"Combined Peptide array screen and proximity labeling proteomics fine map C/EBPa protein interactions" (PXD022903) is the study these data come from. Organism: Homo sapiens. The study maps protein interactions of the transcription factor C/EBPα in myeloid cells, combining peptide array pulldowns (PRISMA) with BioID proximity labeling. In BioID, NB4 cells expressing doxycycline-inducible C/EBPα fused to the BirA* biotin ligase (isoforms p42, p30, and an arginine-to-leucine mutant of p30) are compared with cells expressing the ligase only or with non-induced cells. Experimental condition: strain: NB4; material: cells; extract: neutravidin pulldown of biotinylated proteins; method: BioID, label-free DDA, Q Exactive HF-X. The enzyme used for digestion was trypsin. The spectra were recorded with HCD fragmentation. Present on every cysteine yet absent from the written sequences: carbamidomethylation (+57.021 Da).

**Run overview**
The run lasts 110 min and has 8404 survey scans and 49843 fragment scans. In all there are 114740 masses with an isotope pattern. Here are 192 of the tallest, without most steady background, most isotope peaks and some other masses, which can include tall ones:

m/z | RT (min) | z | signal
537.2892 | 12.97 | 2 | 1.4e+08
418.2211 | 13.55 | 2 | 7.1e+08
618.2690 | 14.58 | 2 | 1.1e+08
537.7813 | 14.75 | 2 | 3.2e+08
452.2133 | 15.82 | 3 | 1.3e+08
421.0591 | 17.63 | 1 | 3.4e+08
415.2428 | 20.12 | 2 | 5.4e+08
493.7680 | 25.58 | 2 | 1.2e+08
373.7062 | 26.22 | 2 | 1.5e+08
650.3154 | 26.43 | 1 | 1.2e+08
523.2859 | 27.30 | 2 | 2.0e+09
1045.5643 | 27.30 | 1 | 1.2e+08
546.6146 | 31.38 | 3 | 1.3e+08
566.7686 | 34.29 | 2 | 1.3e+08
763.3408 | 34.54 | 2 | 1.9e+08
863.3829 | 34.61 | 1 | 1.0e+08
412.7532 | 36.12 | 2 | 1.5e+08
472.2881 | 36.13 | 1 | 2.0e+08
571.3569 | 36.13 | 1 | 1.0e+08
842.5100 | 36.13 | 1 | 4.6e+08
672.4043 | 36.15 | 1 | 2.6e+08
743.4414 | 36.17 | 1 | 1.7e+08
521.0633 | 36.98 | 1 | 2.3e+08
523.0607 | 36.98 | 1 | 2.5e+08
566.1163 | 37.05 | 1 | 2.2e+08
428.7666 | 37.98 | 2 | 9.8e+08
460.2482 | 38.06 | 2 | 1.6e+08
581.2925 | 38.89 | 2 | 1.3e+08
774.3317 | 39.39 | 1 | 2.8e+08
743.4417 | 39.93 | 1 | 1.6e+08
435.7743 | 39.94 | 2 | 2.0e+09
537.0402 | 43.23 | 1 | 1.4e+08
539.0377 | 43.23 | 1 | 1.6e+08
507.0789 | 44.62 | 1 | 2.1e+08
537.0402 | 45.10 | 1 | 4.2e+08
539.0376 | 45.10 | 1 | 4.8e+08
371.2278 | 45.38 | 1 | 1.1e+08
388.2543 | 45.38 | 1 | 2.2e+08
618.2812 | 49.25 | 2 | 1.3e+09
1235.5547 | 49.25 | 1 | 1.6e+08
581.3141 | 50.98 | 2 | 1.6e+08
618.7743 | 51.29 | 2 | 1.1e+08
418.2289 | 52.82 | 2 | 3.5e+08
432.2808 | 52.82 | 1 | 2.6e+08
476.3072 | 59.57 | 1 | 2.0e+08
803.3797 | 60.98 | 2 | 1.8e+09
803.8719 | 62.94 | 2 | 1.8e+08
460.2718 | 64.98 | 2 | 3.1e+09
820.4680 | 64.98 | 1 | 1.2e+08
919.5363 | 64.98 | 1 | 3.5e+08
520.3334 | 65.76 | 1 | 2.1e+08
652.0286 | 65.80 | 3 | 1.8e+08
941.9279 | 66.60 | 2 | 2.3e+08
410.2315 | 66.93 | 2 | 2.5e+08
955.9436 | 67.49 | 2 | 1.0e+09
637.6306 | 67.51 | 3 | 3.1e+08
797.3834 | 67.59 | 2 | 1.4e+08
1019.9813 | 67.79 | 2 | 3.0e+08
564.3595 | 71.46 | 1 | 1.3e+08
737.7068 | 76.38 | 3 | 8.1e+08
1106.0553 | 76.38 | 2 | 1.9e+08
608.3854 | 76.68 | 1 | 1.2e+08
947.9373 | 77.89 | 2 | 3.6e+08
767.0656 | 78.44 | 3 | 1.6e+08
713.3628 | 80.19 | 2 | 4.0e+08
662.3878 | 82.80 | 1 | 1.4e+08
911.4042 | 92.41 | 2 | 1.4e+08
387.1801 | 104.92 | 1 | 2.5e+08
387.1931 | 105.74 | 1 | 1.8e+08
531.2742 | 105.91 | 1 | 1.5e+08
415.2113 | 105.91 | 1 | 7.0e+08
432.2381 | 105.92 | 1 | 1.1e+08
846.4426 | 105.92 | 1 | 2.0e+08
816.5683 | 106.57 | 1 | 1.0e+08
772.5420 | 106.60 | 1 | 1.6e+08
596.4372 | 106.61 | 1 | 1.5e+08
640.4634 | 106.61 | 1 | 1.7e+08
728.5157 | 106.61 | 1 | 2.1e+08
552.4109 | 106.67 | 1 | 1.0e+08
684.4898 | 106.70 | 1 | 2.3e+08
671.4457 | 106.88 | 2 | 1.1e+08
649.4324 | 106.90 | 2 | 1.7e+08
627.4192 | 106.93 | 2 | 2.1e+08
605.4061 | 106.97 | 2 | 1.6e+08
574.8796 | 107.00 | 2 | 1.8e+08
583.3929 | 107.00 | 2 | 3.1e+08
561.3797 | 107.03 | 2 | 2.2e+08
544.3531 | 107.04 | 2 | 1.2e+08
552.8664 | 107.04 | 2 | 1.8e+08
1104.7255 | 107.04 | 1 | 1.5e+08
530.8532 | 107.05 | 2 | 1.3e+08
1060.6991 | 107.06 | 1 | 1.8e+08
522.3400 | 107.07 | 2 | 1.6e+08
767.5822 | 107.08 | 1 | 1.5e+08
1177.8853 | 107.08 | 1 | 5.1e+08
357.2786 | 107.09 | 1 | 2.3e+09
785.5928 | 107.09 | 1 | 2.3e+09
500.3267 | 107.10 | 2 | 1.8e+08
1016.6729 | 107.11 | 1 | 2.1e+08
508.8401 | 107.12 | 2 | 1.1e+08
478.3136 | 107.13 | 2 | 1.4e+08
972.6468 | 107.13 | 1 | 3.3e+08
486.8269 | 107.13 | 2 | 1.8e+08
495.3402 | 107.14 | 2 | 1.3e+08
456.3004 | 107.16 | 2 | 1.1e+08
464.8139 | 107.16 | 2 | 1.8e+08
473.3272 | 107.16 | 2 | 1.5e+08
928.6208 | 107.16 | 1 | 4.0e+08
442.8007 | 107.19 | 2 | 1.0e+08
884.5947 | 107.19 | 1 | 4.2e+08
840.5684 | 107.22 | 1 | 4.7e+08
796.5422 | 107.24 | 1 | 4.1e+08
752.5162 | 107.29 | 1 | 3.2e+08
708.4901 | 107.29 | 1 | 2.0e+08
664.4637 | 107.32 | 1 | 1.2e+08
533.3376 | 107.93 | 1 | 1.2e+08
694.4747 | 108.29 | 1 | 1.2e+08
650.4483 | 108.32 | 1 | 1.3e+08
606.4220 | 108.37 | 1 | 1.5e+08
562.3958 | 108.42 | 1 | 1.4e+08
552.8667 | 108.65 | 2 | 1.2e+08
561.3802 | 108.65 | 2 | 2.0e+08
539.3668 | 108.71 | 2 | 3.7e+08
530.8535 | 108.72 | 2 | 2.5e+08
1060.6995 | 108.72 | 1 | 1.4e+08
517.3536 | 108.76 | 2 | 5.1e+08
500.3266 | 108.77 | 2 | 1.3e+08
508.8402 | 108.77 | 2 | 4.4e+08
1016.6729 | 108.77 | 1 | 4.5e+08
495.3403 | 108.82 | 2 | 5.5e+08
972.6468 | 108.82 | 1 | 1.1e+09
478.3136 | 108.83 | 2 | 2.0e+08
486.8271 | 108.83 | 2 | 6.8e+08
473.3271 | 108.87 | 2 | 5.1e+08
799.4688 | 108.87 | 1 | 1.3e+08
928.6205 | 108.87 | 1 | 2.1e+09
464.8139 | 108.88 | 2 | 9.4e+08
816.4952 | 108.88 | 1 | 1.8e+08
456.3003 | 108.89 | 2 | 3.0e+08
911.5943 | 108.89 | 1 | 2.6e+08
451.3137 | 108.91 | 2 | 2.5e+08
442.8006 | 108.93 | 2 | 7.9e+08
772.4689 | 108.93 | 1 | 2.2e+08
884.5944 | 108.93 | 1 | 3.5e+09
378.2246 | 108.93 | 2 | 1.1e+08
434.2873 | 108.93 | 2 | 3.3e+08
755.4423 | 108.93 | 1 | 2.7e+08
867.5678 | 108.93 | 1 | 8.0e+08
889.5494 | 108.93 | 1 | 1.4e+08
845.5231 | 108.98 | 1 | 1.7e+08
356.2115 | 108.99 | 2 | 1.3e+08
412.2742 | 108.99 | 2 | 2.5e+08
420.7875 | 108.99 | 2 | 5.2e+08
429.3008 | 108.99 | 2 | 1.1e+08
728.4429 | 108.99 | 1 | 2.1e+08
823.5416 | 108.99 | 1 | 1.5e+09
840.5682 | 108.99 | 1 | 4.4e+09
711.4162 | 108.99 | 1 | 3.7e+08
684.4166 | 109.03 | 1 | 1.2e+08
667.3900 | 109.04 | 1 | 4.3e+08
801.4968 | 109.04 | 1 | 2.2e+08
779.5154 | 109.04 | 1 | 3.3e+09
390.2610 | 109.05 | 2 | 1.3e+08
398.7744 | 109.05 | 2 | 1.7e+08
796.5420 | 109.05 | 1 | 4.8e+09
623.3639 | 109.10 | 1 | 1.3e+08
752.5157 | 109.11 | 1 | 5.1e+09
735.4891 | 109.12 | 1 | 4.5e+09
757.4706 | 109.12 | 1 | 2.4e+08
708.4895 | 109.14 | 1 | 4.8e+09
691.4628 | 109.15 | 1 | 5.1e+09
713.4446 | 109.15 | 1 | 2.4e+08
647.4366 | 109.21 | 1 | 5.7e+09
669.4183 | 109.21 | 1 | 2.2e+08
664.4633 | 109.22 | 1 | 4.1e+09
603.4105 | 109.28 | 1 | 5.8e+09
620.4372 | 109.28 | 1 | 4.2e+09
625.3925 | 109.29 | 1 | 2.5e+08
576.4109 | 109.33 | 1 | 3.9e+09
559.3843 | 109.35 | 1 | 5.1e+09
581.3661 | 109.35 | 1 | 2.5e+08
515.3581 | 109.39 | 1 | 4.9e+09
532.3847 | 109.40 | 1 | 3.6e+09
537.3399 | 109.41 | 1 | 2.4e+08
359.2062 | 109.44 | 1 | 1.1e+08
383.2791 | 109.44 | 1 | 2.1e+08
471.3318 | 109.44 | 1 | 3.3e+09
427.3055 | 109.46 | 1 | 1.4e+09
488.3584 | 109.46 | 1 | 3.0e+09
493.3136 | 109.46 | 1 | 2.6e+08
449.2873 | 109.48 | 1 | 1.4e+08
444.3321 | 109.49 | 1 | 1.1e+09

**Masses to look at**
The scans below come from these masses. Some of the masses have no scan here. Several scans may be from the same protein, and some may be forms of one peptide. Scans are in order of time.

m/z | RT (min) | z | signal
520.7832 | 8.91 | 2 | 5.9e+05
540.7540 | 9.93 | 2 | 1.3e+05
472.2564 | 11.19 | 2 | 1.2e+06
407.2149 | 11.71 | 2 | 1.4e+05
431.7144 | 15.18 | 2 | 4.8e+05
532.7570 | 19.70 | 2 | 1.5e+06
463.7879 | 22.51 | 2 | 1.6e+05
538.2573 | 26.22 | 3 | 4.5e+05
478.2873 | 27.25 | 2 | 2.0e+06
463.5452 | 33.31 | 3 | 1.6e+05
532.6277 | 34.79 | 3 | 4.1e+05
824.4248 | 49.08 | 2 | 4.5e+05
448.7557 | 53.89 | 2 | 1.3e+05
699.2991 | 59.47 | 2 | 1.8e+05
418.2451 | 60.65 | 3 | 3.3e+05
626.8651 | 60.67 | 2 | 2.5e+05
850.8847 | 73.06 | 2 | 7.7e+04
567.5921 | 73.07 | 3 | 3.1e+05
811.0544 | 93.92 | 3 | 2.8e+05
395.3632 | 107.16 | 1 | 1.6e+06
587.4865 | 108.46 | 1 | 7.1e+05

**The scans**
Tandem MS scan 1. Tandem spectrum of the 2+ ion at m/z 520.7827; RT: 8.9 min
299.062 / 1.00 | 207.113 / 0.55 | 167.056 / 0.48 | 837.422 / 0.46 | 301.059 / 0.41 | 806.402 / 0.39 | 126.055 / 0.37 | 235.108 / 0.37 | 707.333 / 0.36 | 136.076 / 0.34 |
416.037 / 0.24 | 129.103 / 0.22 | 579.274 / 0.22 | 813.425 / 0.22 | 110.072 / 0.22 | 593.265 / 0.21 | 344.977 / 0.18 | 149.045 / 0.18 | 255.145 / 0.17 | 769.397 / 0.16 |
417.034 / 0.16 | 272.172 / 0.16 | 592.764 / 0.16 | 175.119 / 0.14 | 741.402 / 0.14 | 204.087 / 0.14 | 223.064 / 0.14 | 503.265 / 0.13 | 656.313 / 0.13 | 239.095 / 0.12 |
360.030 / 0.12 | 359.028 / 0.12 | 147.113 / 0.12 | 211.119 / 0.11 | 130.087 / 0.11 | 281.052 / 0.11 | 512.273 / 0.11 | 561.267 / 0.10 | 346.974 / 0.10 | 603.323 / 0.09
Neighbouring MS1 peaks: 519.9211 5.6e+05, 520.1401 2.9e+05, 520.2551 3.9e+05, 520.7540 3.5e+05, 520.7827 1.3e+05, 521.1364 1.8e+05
What each peak is:
175.12 y(1)
211.12 b(2)-17
255.15 y(2)-17
272.17 y(2)
512.27 p-17(2+)
656.31 b(6)
741.40 a(7)
769.40 b(7)
813.43 y(7)
Best hit: ARGEQNIPR (good)

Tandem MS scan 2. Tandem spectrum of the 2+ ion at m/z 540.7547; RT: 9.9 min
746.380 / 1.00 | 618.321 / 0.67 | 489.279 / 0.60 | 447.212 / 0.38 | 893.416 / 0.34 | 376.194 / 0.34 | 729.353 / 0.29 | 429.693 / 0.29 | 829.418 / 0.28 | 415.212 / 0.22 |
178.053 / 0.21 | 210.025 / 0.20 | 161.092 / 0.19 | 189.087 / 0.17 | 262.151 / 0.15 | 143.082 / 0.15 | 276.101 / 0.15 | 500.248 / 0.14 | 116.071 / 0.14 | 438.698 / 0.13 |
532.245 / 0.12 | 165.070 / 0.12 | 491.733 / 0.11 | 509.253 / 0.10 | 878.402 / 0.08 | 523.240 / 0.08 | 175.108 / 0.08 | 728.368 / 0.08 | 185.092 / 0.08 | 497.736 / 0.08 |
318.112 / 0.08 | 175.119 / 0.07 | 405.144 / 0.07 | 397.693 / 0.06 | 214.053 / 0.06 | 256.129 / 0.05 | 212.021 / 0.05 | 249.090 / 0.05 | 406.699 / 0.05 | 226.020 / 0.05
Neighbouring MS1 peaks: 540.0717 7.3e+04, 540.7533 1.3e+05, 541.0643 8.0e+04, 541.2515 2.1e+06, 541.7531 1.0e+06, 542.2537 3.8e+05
What each peak is:
175.11 a(2)
185.09 b(2)-18
256.13 b(3)-18
532.25 p-17(2+)
878.40 y(8)
Best hit: TTALNNM[+15.9949]DGK (tentative)

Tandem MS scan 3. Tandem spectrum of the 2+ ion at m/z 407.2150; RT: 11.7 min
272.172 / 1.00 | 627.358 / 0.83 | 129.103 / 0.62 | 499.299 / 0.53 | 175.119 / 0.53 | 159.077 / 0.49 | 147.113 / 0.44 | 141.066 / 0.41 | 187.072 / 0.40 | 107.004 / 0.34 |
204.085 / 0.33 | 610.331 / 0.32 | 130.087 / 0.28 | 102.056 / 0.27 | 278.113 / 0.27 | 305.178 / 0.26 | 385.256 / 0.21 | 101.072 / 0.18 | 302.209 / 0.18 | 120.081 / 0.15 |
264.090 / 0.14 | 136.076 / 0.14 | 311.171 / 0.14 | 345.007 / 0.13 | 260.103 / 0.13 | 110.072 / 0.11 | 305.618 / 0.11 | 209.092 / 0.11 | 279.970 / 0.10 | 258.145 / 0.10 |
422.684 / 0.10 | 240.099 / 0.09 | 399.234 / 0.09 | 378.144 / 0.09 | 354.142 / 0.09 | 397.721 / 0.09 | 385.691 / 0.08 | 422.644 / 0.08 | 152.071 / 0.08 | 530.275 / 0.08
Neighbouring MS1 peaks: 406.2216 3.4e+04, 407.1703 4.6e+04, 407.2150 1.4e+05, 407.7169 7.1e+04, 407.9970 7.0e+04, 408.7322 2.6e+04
What each peak is:
101.07 Imm-Q
102.06 Imm-E
159.08 a(2)
175.12 y(1)
187.07 b(2)
272.17 y(2)
385.26 y(3)
499.30 y(4)
610.33 y(5)-17
627.36 y(5)
Best hit: GEQNIPR (firm)

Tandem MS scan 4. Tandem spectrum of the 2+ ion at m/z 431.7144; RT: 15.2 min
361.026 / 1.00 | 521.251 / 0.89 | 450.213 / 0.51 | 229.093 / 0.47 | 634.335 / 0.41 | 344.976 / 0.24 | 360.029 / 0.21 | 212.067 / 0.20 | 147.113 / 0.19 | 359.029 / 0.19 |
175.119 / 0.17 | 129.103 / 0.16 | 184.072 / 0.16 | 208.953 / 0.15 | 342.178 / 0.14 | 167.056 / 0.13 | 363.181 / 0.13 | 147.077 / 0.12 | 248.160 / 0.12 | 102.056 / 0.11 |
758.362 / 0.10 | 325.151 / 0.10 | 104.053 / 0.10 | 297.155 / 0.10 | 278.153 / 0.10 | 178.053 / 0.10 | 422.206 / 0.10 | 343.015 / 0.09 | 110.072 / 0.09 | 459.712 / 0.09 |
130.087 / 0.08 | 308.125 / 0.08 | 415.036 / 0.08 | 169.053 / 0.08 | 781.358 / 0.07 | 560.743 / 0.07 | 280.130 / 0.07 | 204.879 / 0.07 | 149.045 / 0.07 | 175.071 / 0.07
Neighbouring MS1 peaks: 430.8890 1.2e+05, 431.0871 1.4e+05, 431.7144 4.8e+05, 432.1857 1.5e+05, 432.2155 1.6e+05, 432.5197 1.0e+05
What each peak is:
104.05 Imm-M
175.12 y(1)
212.07 b(2)-17
229.09 b(2)
325.15 b(3)-17
342.18 b(3)
363.18 y(3)
450.21 y(4)
521.25 y(5)
634.34 y(6)
Best hit: NNLASGMR (firm)

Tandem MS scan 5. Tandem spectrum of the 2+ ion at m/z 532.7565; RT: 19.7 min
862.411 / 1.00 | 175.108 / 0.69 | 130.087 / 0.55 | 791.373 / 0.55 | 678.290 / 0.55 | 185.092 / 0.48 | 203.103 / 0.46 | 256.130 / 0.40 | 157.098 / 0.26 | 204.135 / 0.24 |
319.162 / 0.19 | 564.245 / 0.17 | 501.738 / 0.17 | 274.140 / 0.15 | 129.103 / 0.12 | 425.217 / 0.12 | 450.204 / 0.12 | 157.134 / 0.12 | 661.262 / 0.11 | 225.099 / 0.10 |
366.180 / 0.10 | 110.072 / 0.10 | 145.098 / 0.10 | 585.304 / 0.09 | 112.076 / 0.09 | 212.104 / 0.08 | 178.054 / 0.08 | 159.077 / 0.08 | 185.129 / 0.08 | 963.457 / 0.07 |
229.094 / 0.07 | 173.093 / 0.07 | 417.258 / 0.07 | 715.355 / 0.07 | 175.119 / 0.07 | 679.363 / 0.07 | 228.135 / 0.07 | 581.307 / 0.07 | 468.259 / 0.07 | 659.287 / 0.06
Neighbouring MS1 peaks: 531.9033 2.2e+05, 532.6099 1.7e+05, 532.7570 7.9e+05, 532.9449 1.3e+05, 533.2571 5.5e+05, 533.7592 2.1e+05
What each peak is:
129.10 y(1)-18
130.09 y(1)-17
145.10 internal TA-28
157.13 internal AL-28
173.09 internal TA
175.11 a(2)
185.09 b(2)-18
185.13 internal AL
203.10 b(2)
204.14 y(2)
228.14 internal LN
229.09 internal NN
256.13 b(3)-18
274.14 b(3)
319.16 y(3)
450.20 y(4)
564.25 y(5)
661.26 y(6)-17
678.29 y(6)
791.37 y(7)
862.41 y(8)
963.46 y(9)
Best hit: TTALNNMDGK (firm)

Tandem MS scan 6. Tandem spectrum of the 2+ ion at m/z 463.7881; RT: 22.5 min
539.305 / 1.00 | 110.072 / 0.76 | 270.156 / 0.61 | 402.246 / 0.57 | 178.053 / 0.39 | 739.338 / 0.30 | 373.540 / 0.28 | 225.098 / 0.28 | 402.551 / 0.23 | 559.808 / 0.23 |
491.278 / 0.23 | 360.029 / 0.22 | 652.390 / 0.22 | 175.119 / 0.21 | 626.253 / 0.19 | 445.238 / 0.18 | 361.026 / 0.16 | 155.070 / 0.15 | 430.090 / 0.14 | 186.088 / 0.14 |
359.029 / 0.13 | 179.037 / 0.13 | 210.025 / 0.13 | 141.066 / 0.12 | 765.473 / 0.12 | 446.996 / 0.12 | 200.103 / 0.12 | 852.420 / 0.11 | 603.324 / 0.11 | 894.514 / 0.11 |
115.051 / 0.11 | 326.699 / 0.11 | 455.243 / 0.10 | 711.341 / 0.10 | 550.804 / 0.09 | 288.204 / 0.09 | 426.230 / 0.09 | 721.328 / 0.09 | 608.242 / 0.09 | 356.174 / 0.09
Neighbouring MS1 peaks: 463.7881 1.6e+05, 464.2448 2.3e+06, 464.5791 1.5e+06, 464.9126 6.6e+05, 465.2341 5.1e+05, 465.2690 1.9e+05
What each peak is: nothing assigned
Best hit: no confident match

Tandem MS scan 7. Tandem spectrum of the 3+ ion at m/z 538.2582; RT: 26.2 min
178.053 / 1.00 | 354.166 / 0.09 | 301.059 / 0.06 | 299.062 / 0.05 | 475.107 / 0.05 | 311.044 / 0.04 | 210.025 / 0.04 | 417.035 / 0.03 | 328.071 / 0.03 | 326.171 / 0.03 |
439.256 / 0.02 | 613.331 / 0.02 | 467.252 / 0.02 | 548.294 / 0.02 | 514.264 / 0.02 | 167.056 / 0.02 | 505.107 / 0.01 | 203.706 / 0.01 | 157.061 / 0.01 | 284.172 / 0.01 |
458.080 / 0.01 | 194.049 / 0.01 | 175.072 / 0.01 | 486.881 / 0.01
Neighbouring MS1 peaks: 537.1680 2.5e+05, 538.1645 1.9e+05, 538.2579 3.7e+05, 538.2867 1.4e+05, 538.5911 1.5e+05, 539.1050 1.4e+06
What each peak is:
175.07 a(2)
284.17 y(2)
514.26 y(4)
548.29 y(10)(2+)
613.33 y(5)
Best hit: SDNNSPASNIVTEHK (good)

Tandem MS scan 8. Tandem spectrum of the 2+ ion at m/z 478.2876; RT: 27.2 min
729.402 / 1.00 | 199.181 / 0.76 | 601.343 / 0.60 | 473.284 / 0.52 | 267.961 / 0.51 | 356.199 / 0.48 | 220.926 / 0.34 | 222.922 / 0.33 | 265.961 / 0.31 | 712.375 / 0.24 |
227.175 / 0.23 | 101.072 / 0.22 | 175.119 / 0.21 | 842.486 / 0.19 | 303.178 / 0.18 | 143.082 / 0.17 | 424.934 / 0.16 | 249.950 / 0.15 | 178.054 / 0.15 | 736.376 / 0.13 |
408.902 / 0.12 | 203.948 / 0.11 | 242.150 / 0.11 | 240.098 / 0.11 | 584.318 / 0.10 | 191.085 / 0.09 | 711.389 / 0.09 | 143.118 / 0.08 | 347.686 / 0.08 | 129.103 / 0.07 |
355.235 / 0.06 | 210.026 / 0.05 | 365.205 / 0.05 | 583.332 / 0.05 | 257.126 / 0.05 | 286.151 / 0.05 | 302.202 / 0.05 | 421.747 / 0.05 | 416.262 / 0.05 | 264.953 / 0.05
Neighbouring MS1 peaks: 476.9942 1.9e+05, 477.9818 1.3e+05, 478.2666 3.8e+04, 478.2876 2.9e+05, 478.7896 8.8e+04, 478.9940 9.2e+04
What each peak is:
101.07 Imm-Q
175.12 y(1)
199.18 a(2)
227.18 b(2)
242.15 internal LQ
257.13 internal QQ
286.15 y(2)-17
303.18 y(2)
355.24 b(3)
365.21 y(6)(2+)
416.26 y(3)
421.75 y(7)(2+)
473.28 y(4)
584.32 y(5)-17
601.34 y(5)
712.38 y(6)-17
729.40 y(6)
842.49 y(7)
Best hit: LLQQGLQR (firm)

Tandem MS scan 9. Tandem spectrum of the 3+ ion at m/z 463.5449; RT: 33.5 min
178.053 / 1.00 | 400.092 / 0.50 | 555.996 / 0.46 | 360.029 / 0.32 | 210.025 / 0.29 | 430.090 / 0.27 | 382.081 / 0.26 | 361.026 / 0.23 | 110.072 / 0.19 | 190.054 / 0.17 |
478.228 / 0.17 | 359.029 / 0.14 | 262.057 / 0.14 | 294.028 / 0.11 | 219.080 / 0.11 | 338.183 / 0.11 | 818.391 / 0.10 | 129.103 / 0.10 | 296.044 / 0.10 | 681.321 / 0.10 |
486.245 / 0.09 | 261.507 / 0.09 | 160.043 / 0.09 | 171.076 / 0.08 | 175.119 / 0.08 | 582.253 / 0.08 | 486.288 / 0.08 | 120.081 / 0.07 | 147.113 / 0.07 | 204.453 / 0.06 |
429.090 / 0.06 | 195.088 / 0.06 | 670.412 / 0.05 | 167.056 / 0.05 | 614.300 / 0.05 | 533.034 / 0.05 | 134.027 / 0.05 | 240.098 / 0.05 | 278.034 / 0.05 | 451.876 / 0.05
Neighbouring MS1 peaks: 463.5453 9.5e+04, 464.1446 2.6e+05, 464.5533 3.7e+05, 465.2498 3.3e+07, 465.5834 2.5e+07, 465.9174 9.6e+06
What each peak is:
110.07 Imm-H
120.08 Imm-F
175.12 y(1)
190.05 b(1)
478.23 y(8)(2+)
486.25 y(4)
614.30 y(5)
818.39 y(7)
Best hit: [+42.0106]-M[+15.9949]MIHGFQSSHR (good); [+42.0106]-MM[+15.9949]IHGFQSSHR (speculative)
Same sequence; the site is what is uncertain.

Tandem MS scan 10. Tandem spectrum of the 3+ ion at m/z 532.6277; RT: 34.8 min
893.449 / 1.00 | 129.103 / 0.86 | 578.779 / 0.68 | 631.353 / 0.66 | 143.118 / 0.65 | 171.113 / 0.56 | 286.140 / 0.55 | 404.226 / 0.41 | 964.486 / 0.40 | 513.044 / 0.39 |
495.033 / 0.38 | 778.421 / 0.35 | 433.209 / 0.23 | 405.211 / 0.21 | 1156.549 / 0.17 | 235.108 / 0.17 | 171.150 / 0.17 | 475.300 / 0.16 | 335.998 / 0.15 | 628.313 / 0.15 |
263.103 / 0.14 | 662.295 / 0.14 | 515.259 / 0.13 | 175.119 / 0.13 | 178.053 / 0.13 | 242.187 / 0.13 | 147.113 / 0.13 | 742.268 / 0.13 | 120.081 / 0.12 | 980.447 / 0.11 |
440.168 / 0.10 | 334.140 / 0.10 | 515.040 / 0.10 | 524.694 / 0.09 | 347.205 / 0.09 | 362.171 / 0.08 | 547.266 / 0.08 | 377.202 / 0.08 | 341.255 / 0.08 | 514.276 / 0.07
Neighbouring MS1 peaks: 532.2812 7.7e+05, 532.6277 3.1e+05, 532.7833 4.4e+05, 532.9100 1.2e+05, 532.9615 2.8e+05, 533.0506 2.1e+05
What each peak is:
129.10 y(1)-18
147.11 y(1)
242.19 b(2)
341.26 b(3)
377.20 y(3)
578.78 y(10)(2+)
628.31 y(11)(2+)
1156.55 y(10)
Best hit: LKVVPTTDHIDTEK (good)

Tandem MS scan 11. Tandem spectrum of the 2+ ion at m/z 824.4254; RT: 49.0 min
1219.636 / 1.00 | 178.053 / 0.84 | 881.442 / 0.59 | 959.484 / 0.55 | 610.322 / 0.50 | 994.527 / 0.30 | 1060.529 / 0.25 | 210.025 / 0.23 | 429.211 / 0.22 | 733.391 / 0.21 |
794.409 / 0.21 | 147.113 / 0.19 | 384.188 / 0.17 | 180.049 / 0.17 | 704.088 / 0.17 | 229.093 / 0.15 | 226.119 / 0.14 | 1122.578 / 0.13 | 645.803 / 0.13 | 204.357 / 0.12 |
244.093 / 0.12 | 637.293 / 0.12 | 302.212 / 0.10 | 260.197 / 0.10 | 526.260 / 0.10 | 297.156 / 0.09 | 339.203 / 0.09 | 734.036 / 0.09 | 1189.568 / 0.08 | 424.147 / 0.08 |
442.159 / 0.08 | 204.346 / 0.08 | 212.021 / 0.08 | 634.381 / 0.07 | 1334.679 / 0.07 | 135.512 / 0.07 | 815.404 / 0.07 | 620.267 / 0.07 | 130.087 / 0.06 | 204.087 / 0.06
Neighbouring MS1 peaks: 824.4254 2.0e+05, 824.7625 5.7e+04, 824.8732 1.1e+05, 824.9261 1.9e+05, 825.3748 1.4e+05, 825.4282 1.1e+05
What each peak is:
130.09 y(1)-17
147.11 y(1)
226.12 internal PQ
229.09 internal NN
260.20 y(2)
297.16 b(3)-18
339.20 internal PQL
429.21 b(4)
526.26 b(5)
610.32 y(11)(2+)
634.38 y(6)
637.29 b(6)-17
794.41 y(7)
881.44 y(8)
994.53 y(9)
1122.58 y(10)
1219.64 y(11)
Best hit: LSNNPQLSCSSSLIK (firm)
Looks chimeric with: EADGSETPEPFAAEAK, 2+, precursor 824.87. Ions: y(7) 733.39, y(9) 959.48, y(10) 1060.53, y(11) 1189.57

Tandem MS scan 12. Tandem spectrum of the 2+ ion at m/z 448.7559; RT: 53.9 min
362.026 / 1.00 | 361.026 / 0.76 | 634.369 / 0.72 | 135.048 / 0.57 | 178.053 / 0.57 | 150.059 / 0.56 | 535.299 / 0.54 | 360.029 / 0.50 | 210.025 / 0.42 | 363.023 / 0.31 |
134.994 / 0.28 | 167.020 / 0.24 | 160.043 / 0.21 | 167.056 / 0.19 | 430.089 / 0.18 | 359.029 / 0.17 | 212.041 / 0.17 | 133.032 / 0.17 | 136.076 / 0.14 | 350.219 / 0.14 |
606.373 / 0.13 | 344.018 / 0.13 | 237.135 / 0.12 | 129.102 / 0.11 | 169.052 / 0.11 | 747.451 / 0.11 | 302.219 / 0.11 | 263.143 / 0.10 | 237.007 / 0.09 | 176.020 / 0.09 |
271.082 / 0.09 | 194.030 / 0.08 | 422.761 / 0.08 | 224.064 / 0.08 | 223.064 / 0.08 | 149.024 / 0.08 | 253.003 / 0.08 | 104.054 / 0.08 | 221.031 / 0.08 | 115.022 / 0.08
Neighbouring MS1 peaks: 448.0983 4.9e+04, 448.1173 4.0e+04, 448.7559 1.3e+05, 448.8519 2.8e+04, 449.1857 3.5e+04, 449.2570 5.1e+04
What each peak is:
104.05 Imm-M
150.06 y(1)
237.14 b(2)
263.14 y(2)
350.22 b(3)
535.30 b(5)
606.37 a(6)
634.37 b(6)
747.45 b(7)
Best hit: VHIGQVIM (firm)

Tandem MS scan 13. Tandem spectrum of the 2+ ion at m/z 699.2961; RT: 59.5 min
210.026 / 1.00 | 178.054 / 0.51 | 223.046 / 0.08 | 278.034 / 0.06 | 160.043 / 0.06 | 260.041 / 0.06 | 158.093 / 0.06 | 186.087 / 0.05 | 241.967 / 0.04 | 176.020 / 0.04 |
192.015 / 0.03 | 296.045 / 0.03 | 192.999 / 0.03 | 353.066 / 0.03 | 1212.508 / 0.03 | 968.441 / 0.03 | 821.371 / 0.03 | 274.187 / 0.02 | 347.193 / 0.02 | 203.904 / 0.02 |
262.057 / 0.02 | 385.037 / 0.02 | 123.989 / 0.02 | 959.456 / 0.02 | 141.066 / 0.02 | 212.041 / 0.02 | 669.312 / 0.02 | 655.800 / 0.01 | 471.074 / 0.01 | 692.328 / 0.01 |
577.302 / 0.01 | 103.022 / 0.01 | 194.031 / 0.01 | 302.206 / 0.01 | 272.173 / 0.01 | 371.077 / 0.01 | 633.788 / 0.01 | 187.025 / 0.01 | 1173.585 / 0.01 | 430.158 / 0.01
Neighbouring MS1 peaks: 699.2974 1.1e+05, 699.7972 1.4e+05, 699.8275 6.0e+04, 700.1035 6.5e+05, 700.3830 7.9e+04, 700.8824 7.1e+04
What each peak is:
158.09 a(2)
186.09 b(2)
347.19 y(3)
430.16 b(4)
577.30 y(5)
692.33 y(6)
821.37 y(7)
968.44 y(8)
1212.51 y(10)
Best hit: NADEFEDMVAEK (good)

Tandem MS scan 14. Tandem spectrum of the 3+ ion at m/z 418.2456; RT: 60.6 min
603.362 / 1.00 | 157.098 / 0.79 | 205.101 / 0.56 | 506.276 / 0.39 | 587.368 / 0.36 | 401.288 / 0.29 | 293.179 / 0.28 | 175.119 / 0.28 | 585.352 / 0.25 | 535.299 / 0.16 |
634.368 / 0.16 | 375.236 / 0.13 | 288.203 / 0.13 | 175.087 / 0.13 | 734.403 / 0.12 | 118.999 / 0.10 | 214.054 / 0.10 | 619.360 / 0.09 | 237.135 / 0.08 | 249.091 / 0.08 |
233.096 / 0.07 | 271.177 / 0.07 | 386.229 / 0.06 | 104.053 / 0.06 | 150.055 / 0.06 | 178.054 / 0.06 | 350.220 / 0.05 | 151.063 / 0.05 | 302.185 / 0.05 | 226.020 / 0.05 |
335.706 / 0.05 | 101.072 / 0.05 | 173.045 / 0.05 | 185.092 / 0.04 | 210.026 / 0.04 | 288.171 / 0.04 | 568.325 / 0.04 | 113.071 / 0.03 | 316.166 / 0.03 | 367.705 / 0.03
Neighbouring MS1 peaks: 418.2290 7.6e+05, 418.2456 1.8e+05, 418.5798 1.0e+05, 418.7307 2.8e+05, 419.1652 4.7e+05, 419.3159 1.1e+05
Relative to scan 12, the neutral mass is about 356.22 Da heavier. The peaks in common include scan 12's b(2), b(3), b(5) and b(6). Moved by the same mass: scan 12's y(1) to 506.28 (y(4) here), y(2) to 619.36 (y(5) here).
What each peak is:
101.07 Imm-Q
104.05 Imm-M
175.12 y(1)
237.14 b(2)
271.18 y(2)-17
288.20 y(2)
350.22 b(3)
375.24 y(3)
506.28 y(4)
535.30 b(5)
568.33 y(10)-18(2+)
619.36 y(5)
634.37 b(6)
Best hit: VHIGQVIMSIR (firm)

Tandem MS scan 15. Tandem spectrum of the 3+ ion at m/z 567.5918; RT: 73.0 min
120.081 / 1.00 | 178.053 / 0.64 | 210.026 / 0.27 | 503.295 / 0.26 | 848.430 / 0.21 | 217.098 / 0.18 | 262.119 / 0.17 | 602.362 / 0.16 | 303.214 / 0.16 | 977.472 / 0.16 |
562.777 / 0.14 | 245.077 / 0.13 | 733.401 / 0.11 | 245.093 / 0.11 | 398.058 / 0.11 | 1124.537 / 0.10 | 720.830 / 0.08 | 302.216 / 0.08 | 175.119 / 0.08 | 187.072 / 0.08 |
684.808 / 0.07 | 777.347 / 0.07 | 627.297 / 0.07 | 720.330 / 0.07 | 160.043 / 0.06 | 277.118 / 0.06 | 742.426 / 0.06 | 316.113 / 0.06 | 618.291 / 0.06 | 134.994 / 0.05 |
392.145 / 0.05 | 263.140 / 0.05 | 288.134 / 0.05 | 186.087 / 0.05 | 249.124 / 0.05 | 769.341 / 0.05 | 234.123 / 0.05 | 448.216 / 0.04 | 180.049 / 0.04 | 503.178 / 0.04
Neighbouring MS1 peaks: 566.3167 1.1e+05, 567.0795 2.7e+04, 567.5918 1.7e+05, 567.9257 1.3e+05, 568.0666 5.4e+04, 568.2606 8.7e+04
What each peak is:
120.08 Imm-F
175.12 y(1)
186.09 internal NA
187.07 internal AD
234.12 a(2)
245.08 internal DE
245.09 b(2)-17
249.12 internal EF-28
262.12 b(2)
277.12 internal EF
303.21 y(2)
316.11 internal ADE
392.15 internal DEF
503.30 y(4)
562.78 y(9)(2+)
602.36 y(5)
618.29 y(10)-18(2+)
627.30 y(10)(2+)
684.81 y(11)(2+)
720.33 y(12)(2+)
720.83 y(12)(2+)+i
733.40 y(6)
777.35 y(13)(2+)
848.43 y(7)
977.47 y(8)
1124.54 y(9)
Best hit: FNADEFEDMVAEKR (firm)

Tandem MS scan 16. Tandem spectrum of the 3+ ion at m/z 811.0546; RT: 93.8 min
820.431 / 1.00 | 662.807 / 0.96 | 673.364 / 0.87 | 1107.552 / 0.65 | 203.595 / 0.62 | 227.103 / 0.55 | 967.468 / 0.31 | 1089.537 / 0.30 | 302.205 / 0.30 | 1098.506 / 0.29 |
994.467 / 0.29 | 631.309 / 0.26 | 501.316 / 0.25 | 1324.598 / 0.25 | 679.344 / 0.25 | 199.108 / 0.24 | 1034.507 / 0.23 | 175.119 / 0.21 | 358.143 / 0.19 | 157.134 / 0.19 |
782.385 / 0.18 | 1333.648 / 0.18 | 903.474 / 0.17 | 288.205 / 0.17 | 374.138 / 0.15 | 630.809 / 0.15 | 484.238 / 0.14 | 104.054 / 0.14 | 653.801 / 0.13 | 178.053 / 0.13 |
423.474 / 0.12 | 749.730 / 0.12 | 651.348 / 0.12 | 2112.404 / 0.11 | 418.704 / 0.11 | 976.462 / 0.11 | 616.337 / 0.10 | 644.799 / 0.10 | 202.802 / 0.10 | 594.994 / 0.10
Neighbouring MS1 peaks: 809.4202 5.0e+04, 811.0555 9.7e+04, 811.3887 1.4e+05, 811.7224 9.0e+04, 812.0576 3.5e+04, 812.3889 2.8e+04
What each peak is:
104.05 Imm-M
157.13 a(2)
175.12 y(1)
199.11 internal PE-28
227.10 internal PE
288.21 y(2)
358.14 internal PEM
484.24 y(8)(2+)
501.32 y(4)
616.34 y(5)
630.81 y(11)-64(2+)
651.35 a(6)
653.80 y(11)-18(2+)
662.81 y(11)(2+)
673.36 y(6)
679.34 b(6)
820.43 y(7)
903.47 y(8)-64
967.47 y(8)
976.46 b(9)-18
994.47 b(9)
1034.51 y(9)-64
1089.54 b(10)-18
1098.51 y(9)
1107.55 b(10)
1324.60 y(11)
1333.65 b(12)
Best hit: LADELHMPSLPEMM[+15.9949]FGDNVLR (firm)

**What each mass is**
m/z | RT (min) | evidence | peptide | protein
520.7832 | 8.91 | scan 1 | ARGEQNIPR | CHD8
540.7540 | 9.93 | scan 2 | TTALNNM[+15.9949]DGK (uncertain) | RSBN1L, if the peptide is right
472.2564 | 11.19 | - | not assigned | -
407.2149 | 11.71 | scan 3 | GEQNIPR | CHD8
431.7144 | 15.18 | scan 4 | NNLASGMR | GTSF1
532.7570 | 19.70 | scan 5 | TTALNNMDGK | RSBN1L
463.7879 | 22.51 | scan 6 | not assigned | -
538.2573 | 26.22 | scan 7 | SDNNSPASNIVTEHK | GTSF1
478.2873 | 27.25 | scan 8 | LLQQGLQR | UBN2
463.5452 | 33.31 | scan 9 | [+42.0106]-M[+15.9949]MIHGFQSSHR (site uncertain) | TIPRL
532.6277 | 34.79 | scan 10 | LKVVPTTDHIDTEK | TIPRL
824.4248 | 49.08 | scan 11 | LSNNPQLSCSSSLIK | UBN2
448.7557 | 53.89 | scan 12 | VHIGQVIM | RPL10 (or a close relative)
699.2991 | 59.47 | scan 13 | NADEFEDMVAEK | RPL10
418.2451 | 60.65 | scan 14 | VHIGQVIMSIR | RPL10 (or a close relative)
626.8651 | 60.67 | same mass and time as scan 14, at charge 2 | VHIGQVIMSIR | RPL10 (or a close relative)
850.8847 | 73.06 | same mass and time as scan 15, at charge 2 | FNADEFEDMVAEKR | RPL10
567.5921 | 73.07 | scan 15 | FNADEFEDMVAEKR | RPL10
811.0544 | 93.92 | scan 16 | LADELHMPSLPEMM[+15.9949]FGDNVLR | TIPRL
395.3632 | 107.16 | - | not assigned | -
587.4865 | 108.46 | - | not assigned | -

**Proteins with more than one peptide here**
- Scans 1 and 3: 2 peptides of Chromodomain-helicase-DNA-binding protein 8 (CHD8, Q9HCK8). These scans cover residues 474-482 of its 2581 residues.
- Scans 4 and 7: 2 peptides of Gametocyte-specific factor 1 (GTSF1, Q8WW33). These scans cover residues 127-149 of its 167 residues.
- Scans 8 and 11: 2 peptides of Ubinuclein-2 (UBN2, Q6ZU65). These scans cover residues 876-883 and 958-972 of its 1347 residues.
- Scans 9, 10 and 16: 3 peptides of TIP41-like protein (TIPRL, O75663). These scans cover residues 1-11, 36-56 and 127-140 of its 272 residues.
- Scans 12, 13, 14 and 15: 4 peptides of Large ribosomal subunit protein uL16 (RPL10, P27635). These scans cover residues 129-139 and 176-189 of its 214 residues. 2 of the peptides could also come from a close relative.